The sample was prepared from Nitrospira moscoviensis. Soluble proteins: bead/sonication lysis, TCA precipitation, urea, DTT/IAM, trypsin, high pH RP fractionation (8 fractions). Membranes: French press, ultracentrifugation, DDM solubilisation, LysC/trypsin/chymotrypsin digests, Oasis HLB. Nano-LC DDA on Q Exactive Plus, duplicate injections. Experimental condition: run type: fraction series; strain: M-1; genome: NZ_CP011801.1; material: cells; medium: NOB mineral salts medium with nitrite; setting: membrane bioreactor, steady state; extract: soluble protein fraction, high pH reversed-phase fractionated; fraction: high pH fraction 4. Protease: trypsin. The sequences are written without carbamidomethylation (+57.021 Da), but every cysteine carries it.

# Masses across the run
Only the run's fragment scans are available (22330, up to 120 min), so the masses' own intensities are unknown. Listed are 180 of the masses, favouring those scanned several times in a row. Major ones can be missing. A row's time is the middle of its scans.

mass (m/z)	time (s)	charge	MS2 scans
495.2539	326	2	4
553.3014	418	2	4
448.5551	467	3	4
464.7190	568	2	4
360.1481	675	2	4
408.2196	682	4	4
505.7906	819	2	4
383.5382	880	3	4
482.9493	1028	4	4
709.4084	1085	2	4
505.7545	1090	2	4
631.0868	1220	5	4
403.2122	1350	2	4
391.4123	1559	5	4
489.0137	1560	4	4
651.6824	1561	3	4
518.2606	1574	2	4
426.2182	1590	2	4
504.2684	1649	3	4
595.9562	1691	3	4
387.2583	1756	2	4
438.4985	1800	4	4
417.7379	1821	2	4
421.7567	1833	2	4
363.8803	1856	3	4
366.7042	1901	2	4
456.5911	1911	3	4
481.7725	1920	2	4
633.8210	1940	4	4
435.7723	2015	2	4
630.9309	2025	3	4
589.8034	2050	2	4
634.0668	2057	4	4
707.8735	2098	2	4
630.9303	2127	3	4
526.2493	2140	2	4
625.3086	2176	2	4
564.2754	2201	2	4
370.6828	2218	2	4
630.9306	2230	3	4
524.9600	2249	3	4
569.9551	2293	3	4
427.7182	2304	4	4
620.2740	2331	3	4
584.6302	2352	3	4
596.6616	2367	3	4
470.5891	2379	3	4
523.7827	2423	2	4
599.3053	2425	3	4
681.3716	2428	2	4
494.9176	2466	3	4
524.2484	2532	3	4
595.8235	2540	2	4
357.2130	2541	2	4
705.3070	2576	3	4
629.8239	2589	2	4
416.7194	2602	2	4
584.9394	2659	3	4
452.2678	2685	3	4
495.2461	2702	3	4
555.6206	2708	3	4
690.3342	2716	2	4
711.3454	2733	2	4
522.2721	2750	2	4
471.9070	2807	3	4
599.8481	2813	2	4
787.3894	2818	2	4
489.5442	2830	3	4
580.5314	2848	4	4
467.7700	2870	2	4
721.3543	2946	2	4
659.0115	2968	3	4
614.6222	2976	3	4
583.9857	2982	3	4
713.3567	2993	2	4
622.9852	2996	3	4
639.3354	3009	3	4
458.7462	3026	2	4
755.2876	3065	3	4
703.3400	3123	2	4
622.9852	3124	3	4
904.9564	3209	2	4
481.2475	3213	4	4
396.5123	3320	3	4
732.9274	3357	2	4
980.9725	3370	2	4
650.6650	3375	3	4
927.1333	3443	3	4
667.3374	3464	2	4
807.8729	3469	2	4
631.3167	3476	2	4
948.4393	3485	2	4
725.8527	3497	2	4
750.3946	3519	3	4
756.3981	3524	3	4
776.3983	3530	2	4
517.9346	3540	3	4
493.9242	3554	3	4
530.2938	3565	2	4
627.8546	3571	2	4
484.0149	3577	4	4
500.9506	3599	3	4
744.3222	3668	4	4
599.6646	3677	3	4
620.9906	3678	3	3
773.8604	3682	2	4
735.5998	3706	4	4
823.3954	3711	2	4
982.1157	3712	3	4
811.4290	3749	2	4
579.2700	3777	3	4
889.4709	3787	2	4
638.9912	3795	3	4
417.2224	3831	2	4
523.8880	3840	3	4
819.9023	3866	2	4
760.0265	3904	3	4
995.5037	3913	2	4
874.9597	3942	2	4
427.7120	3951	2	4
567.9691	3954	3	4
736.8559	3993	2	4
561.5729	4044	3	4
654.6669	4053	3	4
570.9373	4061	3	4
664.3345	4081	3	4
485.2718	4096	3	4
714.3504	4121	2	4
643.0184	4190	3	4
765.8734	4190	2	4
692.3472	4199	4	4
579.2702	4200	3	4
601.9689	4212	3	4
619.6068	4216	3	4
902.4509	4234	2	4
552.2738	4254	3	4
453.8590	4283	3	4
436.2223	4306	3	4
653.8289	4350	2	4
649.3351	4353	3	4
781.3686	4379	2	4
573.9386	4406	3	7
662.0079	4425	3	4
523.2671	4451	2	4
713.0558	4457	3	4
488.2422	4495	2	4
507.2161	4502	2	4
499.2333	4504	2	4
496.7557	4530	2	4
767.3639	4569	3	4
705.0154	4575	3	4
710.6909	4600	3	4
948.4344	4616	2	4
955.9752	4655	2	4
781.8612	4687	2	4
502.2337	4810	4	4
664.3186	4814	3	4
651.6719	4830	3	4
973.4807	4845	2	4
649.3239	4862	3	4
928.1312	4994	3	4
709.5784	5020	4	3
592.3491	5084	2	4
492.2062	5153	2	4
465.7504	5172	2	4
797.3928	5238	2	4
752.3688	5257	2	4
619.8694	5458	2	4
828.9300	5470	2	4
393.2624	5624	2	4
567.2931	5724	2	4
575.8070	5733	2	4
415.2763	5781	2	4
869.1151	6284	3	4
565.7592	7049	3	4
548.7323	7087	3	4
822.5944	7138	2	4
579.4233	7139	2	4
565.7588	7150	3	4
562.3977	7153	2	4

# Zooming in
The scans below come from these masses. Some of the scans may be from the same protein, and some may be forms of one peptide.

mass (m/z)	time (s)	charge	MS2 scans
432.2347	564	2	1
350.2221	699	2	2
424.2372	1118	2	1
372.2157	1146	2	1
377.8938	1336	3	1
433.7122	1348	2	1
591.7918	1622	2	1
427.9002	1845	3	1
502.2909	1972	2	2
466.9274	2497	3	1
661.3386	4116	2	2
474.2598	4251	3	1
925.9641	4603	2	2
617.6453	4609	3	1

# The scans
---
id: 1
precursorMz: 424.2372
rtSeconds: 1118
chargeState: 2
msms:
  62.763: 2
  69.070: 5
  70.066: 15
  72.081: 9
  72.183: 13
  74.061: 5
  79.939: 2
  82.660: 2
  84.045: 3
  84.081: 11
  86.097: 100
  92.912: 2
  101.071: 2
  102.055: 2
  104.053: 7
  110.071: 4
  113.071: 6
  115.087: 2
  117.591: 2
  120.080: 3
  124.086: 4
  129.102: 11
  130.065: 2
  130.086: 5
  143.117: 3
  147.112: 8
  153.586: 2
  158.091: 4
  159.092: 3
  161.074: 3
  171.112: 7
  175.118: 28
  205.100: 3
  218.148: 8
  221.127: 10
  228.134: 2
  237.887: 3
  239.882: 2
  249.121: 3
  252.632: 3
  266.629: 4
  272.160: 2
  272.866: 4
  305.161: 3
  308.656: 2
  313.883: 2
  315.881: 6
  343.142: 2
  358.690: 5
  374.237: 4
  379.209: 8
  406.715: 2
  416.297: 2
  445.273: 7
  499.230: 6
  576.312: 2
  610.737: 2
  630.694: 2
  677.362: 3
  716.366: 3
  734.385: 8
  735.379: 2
Fragment annotation: y1+ +K = 147.112; y2+ +A = 218.148; y4+ +GV = 374.237; y5+ +A = 445.273; y6+ +M = 576.312; y7+ +T = 677.362; y8+ +G = 734.385; b2+ +IG = 171.112; b3+ +T = 272.160; y1-H2O+ = 129.102; y1-NH3+ = 130.086; y8-H2O+ = 716.366; y8-H2O++ = 358.690; a2+ = 143.117; internal-AGV = 228.134; V immonium = 72.081; T immonium = 74.061; K-NH3 immonium = 84.081; L/I immonium = 86.097; M immonium = 104.053
Ranking:
1) IGTMAGVAK, probability 0.99
Protein: Cell division protein FtsX (NITMOv2_3560, A0A0K2GH69)

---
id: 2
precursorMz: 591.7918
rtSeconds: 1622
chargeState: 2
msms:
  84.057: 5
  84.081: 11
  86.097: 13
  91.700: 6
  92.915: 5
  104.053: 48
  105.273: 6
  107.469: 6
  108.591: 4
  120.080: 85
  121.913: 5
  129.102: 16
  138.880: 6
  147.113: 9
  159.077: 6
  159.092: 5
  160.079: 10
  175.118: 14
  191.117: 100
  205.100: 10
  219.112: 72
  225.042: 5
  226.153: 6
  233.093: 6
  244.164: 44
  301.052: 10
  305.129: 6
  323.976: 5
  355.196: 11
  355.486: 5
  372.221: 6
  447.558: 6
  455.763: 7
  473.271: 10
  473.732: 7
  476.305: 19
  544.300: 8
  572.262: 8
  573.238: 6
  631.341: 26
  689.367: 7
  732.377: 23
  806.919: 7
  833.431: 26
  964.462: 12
Fragment annotation: y1+ +K = 147.113; y2+ +P = 244.164; y3+ +Q = 372.221; y4+ +T = 473.271; y5+ +A = 544.300; y6+ +S = 631.341; y7+ +T = 732.377; y8+ +T = 833.431; y9+ +M = 964.462; b2+ +AF = 219.112; y1-H2O+ = 129.102; y2-H2O+ = 226.153; y3-NH3+ = 355.196; y9-H2O++ = 473.732; a2+ = 191.117; internal-SA = 159.077; internal-MT-CO = 205.100; internal-MT = 233.093; K-NH3 immonium = 84.081; M immonium = 104.053; F immonium = 120.080
Ranking:
1) AFMTTSATQPK, probability 0.99
Protein: histidine kinase (NITMOv2_0569, A0A0K2G7U8)

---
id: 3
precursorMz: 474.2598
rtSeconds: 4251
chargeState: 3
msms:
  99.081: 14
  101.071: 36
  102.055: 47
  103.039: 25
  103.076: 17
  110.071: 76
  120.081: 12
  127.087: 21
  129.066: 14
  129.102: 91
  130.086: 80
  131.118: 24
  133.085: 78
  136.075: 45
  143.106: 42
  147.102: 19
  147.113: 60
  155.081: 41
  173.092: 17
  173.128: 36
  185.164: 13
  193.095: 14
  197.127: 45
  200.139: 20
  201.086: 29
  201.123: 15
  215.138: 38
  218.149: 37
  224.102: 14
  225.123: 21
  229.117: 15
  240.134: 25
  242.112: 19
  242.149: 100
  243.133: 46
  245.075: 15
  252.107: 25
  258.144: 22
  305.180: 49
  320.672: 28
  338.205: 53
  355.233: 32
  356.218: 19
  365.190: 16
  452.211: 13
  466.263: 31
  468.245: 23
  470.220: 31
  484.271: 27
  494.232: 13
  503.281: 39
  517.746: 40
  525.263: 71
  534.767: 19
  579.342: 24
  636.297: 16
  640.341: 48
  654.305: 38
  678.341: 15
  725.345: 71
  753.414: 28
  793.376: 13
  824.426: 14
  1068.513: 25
Fragment annotation: y1+ +K = 147.113; y2+ +A = 218.149; y3+ +S = 305.180; y4+ +Y = 468.245; y5+ +G = 525.263; y6+ +E = 654.305; y7+ +A = 725.345; y8+ +V = 824.426; b2+ +EI = 243.133; b3+ +L = 356.218; b4+ +Q = 484.271; y1-H2O+ = 129.102; y1-NH3+ = 130.086; y2-H2O+ = 200.139; y2-NH3+ = 201.123; y6-H2O+ = 636.297; b2-H2O+ = 225.123; b3-H2O+ = 338.205; b4-H2O+ = 466.263; b5-H2O+ = 579.342; a1+ = 102.055; a2+ = 215.138; internal-ILQ = 355.233; Q immonium = 101.071; Y immonium = 136.075
Ranking:
1) EILQLVAEGYSAK, probability 0.99
Protein: Response regulator, LuxR family (NITMOv2_4038, A0A0K2GIJ7)

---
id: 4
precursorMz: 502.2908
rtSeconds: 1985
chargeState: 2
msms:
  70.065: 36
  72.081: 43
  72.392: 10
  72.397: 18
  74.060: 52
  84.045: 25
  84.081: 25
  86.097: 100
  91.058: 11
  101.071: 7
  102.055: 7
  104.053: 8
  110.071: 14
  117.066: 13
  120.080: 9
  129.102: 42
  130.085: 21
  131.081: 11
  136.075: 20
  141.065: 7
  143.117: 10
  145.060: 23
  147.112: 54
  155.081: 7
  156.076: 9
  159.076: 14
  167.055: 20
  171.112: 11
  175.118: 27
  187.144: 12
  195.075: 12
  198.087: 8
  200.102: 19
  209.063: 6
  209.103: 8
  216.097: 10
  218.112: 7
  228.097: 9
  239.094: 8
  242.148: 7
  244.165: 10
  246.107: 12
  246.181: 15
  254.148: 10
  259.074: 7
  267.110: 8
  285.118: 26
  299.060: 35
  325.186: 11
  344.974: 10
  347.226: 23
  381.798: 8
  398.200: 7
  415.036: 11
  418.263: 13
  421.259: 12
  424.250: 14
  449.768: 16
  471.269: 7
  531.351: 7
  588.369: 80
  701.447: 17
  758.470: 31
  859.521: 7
Fragment annotation: y1+ +K = 147.112; y2+ +V = 246.181; y3+ +T = 347.226; y4+ +A = 418.263; y5+ +L = 531.351; y6+ +G = 588.369; y7+ +L = 701.447; y8+ +G = 758.470; y9+ +T = 859.521; b2+ +SG = 145.060; b3+ +T = 246.107; y1-H2O+ = 129.102; y1-NH3+ = 130.085; y9-H2O++ = 421.259; y10-H2O++ = 449.768; b3-H2O+ = 228.097; b4-H2O+ = 285.118; b5-H2O+ = 398.200; a2+ = 117.066; a3+ = 218.112; internal-GT-CO = 131.081; internal-GT-H2O = 141.065; internal-GL-CO = 143.117; internal-GT = 159.076; internal-GL = 171.112; internal-GTG-H2O = 198.087; internal-GTG = 216.097; internal-GLA = 242.148; V immonium = 72.081; T immonium = 74.060; K-NH3 immonium = 84.081; L/I immonium = 86.097
Ranking:
1) SGTGLGLATVK, probability 0.99
Protein: histidine kinase (NITMOv2_0569, A0A0K2G7U8)

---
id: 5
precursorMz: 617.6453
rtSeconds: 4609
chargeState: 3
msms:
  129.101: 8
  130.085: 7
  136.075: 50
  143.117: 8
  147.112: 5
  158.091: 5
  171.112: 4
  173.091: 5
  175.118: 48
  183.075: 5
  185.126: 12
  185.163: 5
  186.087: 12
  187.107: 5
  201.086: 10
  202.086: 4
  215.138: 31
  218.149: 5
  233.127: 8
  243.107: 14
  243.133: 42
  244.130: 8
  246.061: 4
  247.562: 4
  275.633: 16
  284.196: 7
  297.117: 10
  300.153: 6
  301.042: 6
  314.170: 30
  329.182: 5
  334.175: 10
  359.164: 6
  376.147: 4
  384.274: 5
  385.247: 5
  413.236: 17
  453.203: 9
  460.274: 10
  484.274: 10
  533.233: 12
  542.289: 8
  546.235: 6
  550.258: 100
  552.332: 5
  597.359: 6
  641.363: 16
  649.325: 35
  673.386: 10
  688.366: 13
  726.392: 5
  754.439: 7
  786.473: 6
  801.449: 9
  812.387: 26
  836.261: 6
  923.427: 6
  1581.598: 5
Fragment annotation: y1+ +R = 175.118; y3+ +YD = 453.203; y4+ +P = 550.258; y4++ = 275.633; y5+ +V = 649.325; y6+ +Y = 812.387; b2+ +IE = 243.133; b3+ +A = 314.170; b4+ +V = 413.236; b6+ +LA = 597.359; b7+ +E = 726.392; y1-NH3+ = 158.091; y4-NH3+ = 533.233; y7-NH3+ = 923.427; a2+ = 215.138; internal-AV-CO = 143.117; internal-AV = 171.112; internal-EA-CO = 173.091; internal-EA-H2O = 183.075; internal-LA = 185.126; internal-AN = 186.087; internal-EA = 201.086; internal-NQ = 243.107; internal-AVL = 284.196; internal-EAV = 300.153; internal-PYD = 376.147; Y immonium = 136.075
Ranking:
1) IEAVLAEANQYVPYDR, probability 0.99
Protein: histidine kinase (NITMOv2_0569, A0A0K2G7U8)

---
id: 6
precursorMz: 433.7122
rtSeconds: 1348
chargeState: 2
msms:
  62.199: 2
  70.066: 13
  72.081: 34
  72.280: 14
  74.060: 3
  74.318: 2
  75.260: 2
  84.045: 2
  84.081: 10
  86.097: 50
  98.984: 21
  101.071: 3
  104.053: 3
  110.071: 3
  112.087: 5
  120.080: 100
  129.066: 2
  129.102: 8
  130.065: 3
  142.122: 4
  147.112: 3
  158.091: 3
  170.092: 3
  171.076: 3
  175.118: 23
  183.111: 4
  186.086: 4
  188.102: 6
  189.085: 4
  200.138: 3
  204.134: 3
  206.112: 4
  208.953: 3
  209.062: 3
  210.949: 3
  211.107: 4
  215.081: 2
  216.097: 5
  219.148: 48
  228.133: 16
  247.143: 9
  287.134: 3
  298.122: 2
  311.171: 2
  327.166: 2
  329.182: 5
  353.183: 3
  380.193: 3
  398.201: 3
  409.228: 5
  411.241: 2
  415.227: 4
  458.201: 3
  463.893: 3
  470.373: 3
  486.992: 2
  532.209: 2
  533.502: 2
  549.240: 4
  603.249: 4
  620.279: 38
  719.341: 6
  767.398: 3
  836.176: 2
Fragment annotation: y1+ +R = 175.118; y4+ +NME = 549.240; y5+ +A = 620.279; y6+ +V = 719.341; b2+ +FV = 247.143; y1-NH3+ = 158.091; y2-NH3+ = 287.134; y4-NH3+ = 532.209; y5-NH3+ = 603.249; a2+ = 219.148; internal-AN = 186.086; V immonium = 72.081; E-H2O immonium = 84.045; M immonium = 104.053; R-NH3 immonium = 112.087; F immonium = 120.080
Ranking:
1) FVANMER, probability 0.95
Protein: Putative Peptidase M16 (NITMOv2_4602, A0A0K2GJE6)

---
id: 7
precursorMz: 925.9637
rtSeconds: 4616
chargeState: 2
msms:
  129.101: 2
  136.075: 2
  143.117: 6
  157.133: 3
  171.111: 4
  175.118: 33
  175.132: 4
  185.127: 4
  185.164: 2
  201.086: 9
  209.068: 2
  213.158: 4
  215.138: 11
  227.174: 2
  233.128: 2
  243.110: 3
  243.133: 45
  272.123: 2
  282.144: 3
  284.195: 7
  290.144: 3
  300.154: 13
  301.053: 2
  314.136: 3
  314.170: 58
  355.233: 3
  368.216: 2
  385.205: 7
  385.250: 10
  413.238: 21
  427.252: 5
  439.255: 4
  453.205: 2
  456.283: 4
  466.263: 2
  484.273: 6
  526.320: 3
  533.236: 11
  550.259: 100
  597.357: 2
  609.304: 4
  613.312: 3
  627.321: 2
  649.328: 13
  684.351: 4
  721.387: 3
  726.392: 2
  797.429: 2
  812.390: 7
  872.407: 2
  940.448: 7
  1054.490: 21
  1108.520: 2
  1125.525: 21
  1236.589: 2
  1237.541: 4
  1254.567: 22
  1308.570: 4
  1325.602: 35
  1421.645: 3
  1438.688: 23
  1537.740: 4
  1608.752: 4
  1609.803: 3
The same neutral mass as scan 5, in a different charge state and at about the same time. Shared peaks include that scan's b3+, b4+, b6+, y1+, y3+, y4+, y5+ and y6+.
Fragment annotation: y1+ +R = 175.118; y2+ +D = 290.144; y3+ +Y = 453.205; y4+ +P = 550.259; y5+ +V = 649.328; y6+ +Y = 812.390; y7+ +Q = 940.448; y8+ +N = 1054.490; y9+ +A = 1125.525; y10+ +E = 1254.567; y11+ +A = 1325.602; y12+ +L = 1438.688; b2+ +IE = 243.133; b3+ +A = 314.170; b4+ +V = 413.238; b5+ +L = 526.320; b6+ +A = 597.357; b8+ +EA = 797.429; y4-NH3+ = 533.236; y10-NH3+ = 1237.541; y11-NH3+ = 1308.570; a2+ = 215.138; internal-AV-CO = 143.117; internal-LA-CO = 157.133; internal-AV = 171.111; internal-LA = 185.127; internal-VL-CO = 185.164; internal-EA = 201.086; internal-VL = 213.158; internal-AEA = 272.123; internal-EAV-H2O = 282.144; internal-AVL = 284.195; internal-EAV = 300.154; internal-AVLA = 355.233; internal-LAEA = 385.205; Y immonium = 136.075
Ranking:
1) IEAVLAEANQYVPYDR, probability 0.99
Protein: histidine kinase (NITMOv2_0569, A0A0K2G7U8)

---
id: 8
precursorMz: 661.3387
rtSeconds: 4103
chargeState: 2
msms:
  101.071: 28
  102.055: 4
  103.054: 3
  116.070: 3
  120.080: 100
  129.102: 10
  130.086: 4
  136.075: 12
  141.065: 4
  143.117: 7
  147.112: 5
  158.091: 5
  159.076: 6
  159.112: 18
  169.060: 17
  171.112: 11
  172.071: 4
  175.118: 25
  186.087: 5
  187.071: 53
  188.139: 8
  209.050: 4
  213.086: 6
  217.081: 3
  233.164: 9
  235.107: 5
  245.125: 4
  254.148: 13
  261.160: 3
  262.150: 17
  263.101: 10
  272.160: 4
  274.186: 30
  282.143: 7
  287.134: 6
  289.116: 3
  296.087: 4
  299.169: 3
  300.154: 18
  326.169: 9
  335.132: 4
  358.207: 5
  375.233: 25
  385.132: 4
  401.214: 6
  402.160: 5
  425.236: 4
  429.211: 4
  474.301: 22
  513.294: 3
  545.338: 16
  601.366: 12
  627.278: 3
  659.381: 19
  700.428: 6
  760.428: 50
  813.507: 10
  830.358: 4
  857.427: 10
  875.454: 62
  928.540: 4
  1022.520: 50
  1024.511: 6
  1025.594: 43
Fragment annotation: y1+ +R = 175.118; y2+ +S = 262.150; y3+ +L = 375.233; y4+ +V = 474.301; y5+ +A = 545.338; y6+ +N = 659.381; y7+ +T = 760.428; y8+ +D = 875.454; y9+ +F = 1022.520; b2+ +EG = 187.071; b3+ +L = 300.154; y1-NH3+ = 158.091; y2-NH3+ = 245.125; y3-NH3+ = 358.207; b2-H2O+ = 169.060; b3-H2O+ = 282.143; b4-H2O+ = 429.211; b8-H2O+ = 830.358; a1+ = 102.055; a2+ = 159.076; a3+ = 272.160; internal-GL-CO = 143.117; internal-GL = 171.112; internal-NA = 186.087; internal-DT = 217.081; internal-LF-CO = 233.164; internal-FD-CO = 235.107; internal-LF = 261.160; internal-FD = 263.101; internal-TNA = 287.134; internal-DTNA = 402.160; F immonium = 120.080
Ranking:
1) EGLFDTNAVLSR, probability 0.99
Protein: histidine kinase (NITMOv2_0569, A0A0K2G7U8)

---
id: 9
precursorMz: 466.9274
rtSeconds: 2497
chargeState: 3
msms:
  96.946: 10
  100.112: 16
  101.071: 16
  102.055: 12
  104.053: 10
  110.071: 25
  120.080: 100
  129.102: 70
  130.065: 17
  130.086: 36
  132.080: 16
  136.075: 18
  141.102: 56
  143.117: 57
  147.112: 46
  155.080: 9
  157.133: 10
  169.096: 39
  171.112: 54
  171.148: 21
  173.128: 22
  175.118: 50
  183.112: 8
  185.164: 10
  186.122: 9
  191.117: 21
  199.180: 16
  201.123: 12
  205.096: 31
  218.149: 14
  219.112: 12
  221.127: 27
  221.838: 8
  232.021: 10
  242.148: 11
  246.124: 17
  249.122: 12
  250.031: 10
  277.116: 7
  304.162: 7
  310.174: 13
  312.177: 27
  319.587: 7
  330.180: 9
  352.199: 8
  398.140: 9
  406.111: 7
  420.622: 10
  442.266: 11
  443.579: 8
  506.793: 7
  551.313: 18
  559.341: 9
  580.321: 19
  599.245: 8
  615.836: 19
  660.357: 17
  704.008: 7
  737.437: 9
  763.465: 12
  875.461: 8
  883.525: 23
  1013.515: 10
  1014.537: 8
Fragment annotation: y1+ +K = 147.112; y2+ +A = 218.149; y5+ +VEL = 559.341; y8+ +PAR = 883.525; y8++ = 442.266; y9++ +E = 506.793; y10++ +F = 580.321; y11++ +A = 615.836; b2+ +AP = 169.096; y1-H2O+ = 129.102; y1-NH3+ = 130.086; y2-NH3+ = 201.123; a2+ = 141.102; E immonium = 102.055; F immonium = 120.080
Ranking:
1) APAFEPARVELAK, probability 0.99
Protein: Putative Peptidase M16 (NITMOv2_4602, A0A0K2GJE6)

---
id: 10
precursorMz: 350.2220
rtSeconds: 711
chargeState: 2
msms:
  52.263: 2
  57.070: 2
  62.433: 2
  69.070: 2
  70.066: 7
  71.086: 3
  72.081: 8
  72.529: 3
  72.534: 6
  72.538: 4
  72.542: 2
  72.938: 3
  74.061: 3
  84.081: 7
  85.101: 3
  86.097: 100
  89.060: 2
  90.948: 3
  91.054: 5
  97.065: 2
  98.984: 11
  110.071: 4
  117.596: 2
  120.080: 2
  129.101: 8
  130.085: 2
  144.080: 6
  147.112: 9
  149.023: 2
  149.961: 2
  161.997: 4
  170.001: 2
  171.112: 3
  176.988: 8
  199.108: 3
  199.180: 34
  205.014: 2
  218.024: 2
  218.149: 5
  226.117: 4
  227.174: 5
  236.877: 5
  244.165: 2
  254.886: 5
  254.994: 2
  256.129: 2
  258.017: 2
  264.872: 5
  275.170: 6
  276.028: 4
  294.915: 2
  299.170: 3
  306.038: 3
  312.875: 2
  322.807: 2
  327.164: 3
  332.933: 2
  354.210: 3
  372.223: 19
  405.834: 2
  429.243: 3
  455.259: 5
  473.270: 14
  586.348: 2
Fragment annotation: y1+ +K = 147.112; y2+ +A = 218.149; y3+ +G = 275.170; y4+ +P = 372.223; y5+ +T = 473.270; y6+ +I = 586.348; b2+ +LI = 227.174; y1-H2O+ = 129.101; y1-NH3+ = 130.085; y4-H2O+ = 354.210; y5-H2O+ = 455.259; a2+ = 199.180; internal-TP-CO = 171.112; internal-TP = 199.108; internal-PGA = 226.117; internal-TPG = 256.129; internal-TPGA = 327.164; P immonium = 70.066; T immonium = 74.061; K-NH3 immonium = 84.081; L/I immonium = 86.097
Ranking:
1) LITPGAK, probability 0.99
Protein: histidine kinase (NITMOv2_0569, A0A0K2G7U8)

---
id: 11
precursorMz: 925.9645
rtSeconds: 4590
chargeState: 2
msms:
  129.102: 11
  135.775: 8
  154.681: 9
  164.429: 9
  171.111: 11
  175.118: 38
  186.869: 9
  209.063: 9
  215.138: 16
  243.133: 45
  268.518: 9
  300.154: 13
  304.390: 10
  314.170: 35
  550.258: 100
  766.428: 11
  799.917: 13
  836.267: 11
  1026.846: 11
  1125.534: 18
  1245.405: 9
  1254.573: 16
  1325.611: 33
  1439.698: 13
Same neutral mass as scan 5, at another charge and at about the same time. Shared peaks include scan 5's b2+, b3+, y1+ and y4+.
Fragment annotation: y1+ +R = 175.118; y4+ +PYD = 550.258; y9+ = 1125.534; y10+ +E = 1254.573; y11+ +A = 1325.611; b2+ +IE = 243.133; b3+ +A = 314.170; a2+ = 215.138; internal-AV = 171.111; internal-EAV = 300.154
Ranking:
1) IEAVLAEANQYVPYDR, probability 0.90
Protein: histidine kinase (NITMOv2_0569, A0A0K2G7U8)

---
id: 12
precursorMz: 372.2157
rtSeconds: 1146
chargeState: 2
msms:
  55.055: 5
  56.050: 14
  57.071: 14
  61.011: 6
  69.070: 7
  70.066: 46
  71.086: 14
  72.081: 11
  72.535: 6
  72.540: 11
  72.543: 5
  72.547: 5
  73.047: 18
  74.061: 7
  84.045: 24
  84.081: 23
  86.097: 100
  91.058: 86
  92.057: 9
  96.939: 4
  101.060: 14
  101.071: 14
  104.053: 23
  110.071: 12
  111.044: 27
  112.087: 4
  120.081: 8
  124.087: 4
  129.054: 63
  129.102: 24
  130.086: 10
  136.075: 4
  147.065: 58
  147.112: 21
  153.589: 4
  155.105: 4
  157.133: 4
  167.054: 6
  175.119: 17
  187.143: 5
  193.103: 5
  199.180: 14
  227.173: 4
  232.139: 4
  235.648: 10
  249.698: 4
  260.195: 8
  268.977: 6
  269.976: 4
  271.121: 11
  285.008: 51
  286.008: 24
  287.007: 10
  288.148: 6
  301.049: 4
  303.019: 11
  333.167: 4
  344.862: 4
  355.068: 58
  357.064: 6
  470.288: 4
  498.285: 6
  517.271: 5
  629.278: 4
Fragment annotation: none
Ranking: none found

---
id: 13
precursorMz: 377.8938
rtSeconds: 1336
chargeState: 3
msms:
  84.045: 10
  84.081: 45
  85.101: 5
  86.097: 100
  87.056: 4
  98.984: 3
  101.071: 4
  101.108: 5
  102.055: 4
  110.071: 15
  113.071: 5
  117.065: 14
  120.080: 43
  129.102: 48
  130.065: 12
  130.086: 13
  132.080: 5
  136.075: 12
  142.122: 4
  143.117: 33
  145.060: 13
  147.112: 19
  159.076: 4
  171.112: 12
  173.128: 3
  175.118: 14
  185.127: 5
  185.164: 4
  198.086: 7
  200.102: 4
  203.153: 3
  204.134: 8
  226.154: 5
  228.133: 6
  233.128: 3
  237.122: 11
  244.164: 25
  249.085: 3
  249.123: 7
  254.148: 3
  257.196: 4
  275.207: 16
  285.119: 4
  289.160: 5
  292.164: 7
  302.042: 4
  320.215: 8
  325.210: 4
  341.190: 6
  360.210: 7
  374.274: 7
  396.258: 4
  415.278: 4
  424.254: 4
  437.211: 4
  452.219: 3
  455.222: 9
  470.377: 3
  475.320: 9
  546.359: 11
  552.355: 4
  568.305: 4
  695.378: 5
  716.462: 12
Against scan 4, this peptide measures about 128.09 Da heavier. Shared peaks include scan 4's b2+ and y1+. Shifted by that mass: that scan's y2+ to 374.274 (y3+ here), y3+ to 475.320 (y4+ here), y4+ to 546.359 (y5+ here), y6+ to 716.462 (y7+ here).
Fragment annotation: y1+ +K = 147.112; y2+ +K = 275.207; y3+ +V = 374.274; y4+ +T = 475.320; y5+ +A = 546.359; y7+ +GL = 716.462; y8++ +L = 415.278; b2+ +SG = 145.060; y1-H2O+ = 129.102; y1-NH3+ = 130.086; y2-H2O+ = 257.196; b4-H2O+ = 285.119; b6-H2O+ = 455.222; b7-H2O+ = 568.305; a2+ = 117.065; internal-GLG = 228.133; K-NH3 immonium = 84.081; L/I immonium = 86.097; K immonium = 101.108
Ranking:
1) SGTGLGLATVKK, probability 0.99
Protein: histidine kinase (NITMOv2_0569, A0A0K2G7U8)

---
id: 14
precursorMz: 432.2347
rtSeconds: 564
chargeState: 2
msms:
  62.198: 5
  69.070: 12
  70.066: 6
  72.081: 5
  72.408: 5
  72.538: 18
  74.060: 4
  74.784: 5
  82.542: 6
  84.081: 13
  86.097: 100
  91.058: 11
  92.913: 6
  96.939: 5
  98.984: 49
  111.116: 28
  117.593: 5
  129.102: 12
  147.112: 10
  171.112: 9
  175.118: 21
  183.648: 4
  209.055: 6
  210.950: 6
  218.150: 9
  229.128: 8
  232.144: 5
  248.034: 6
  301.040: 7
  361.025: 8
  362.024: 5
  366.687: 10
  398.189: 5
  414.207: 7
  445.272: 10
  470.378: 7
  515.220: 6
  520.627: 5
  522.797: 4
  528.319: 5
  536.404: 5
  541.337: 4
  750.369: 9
Relative to scan 1, this peptide measures about 16.00 Da heavier. The peaks in common include that scan's b2+, y1+, y2+ and y5+. Shifted by that mass: scan 1's y8+ to 750.369.
Fragment annotation: y1+ +K = 147.112; y2+ +A = 218.150; y5+ +AGV = 445.272; y8+ +GTM[+15.9949] = 750.369; b2+ +IG = 171.112; y1-H2O+ = 129.102; y8-H2O++ = 366.687; V immonium = 72.081; T immonium = 74.060; K-NH3 immonium = 84.081; L/I immonium = 86.097
Ranking:
1) IGTM[+15.9949]AGVAK, probability 0.99
Protein: Cell division protein FtsX (NITMOv2_3560, A0A0K2GH69)

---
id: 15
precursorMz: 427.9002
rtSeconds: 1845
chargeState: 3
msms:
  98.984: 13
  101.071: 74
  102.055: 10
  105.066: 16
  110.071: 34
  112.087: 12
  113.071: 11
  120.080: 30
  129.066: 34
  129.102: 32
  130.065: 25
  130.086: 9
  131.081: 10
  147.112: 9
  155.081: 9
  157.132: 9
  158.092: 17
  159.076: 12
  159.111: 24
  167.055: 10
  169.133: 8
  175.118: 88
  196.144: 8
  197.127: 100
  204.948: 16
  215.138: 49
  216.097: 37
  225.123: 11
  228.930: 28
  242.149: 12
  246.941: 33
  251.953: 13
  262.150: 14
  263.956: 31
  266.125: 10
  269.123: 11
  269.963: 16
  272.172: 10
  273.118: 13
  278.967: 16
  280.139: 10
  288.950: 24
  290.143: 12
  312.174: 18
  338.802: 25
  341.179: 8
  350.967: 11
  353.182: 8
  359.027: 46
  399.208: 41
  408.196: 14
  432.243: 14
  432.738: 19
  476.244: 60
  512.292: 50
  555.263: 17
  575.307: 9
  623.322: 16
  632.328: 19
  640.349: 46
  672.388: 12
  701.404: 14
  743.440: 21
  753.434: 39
Fragment annotation: y1+ +R = 175.118; y2+ +H = 312.174; y3+ +S = 399.208; y4+ +L = 512.292; y5+ +Q = 640.349; y6+ +L = 753.434; y1-NH3+ = 158.092; y5-NH3+ = 623.322; y7-H2O++ = 432.243; y7-NH3++ = 432.738; b2-H2O+ = 225.123; a1+ = 102.055; a2+ = 215.138; Q immonium = 101.071; H immonium = 110.071; R-NH3 immonium = 112.087
Ranking:
1) EIASQLQLSHR, probability 0.99
Protein: Response regulator, LuxR family (NITMOv2_4038, A0A0K2GIJ7)

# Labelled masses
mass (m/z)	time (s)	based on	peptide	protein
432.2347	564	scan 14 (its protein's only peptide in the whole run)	IGTM[+15.9949]AGVAK	Cell division protein FtsX (A0A0K2GH69) (rests on one peptide)
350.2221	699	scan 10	LITPGAK	histidine kinase (A0A0K2G7U8)
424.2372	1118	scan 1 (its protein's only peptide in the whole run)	IGTMAGVAK	Cell division protein FtsX (A0A0K2GH69) (rests on one peptide)
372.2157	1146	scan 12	not assigned	-
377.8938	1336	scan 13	SGTGLGLATVKK	histidine kinase (A0A0K2G7U8)
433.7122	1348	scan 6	FVANMER	Putative Peptidase M16 (A0A0K2GJE6)
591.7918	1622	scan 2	AFMTTSATQPK	histidine kinase (A0A0K2G7U8)
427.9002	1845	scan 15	EIASQLQLSHR	Response regulator, LuxR family (A0A0K2GIJ7)
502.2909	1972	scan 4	SGTGLGLATVK	histidine kinase (A0A0K2G7U8)
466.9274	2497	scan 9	APAFEPARVELAK	Putative Peptidase M16 (A0A0K2GJE6)
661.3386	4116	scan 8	EGLFDTNAVLSR	histidine kinase (A0A0K2G7U8)
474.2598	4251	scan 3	EILQLVAEGYSAK	Response regulator, LuxR family (A0A0K2GIJ7)
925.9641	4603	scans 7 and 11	IEAVLAEANQYVPYDR	histidine kinase (A0A0K2G7U8)
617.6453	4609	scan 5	IEAVLAEANQYVPYDR	histidine kinase (A0A0K2G7U8)

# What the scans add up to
- Scans 2, 4, 5, 7, 8, 10, 11 and 13: 6 peptides of histidine kinase (NITMOv2_0569, A0A0K2G7U8). These scans cover residues 20-30, 110-116, 165-176, 209-224 and 569-580 of its 627 residues.
- Scans 3 and 15: 2 peptides of Response regulator, LuxR family (NITMOv2_4038, A0A0K2GIJ7). These scans cover residues 157-180 of its 214 residues.
- Scans 6 and 9: 2 peptides of Putative Peptidase M16 (NITMOv2_4602, A0A0K2GJE6). These scans cover residues 166-178 and 379-385 of its 492 residues.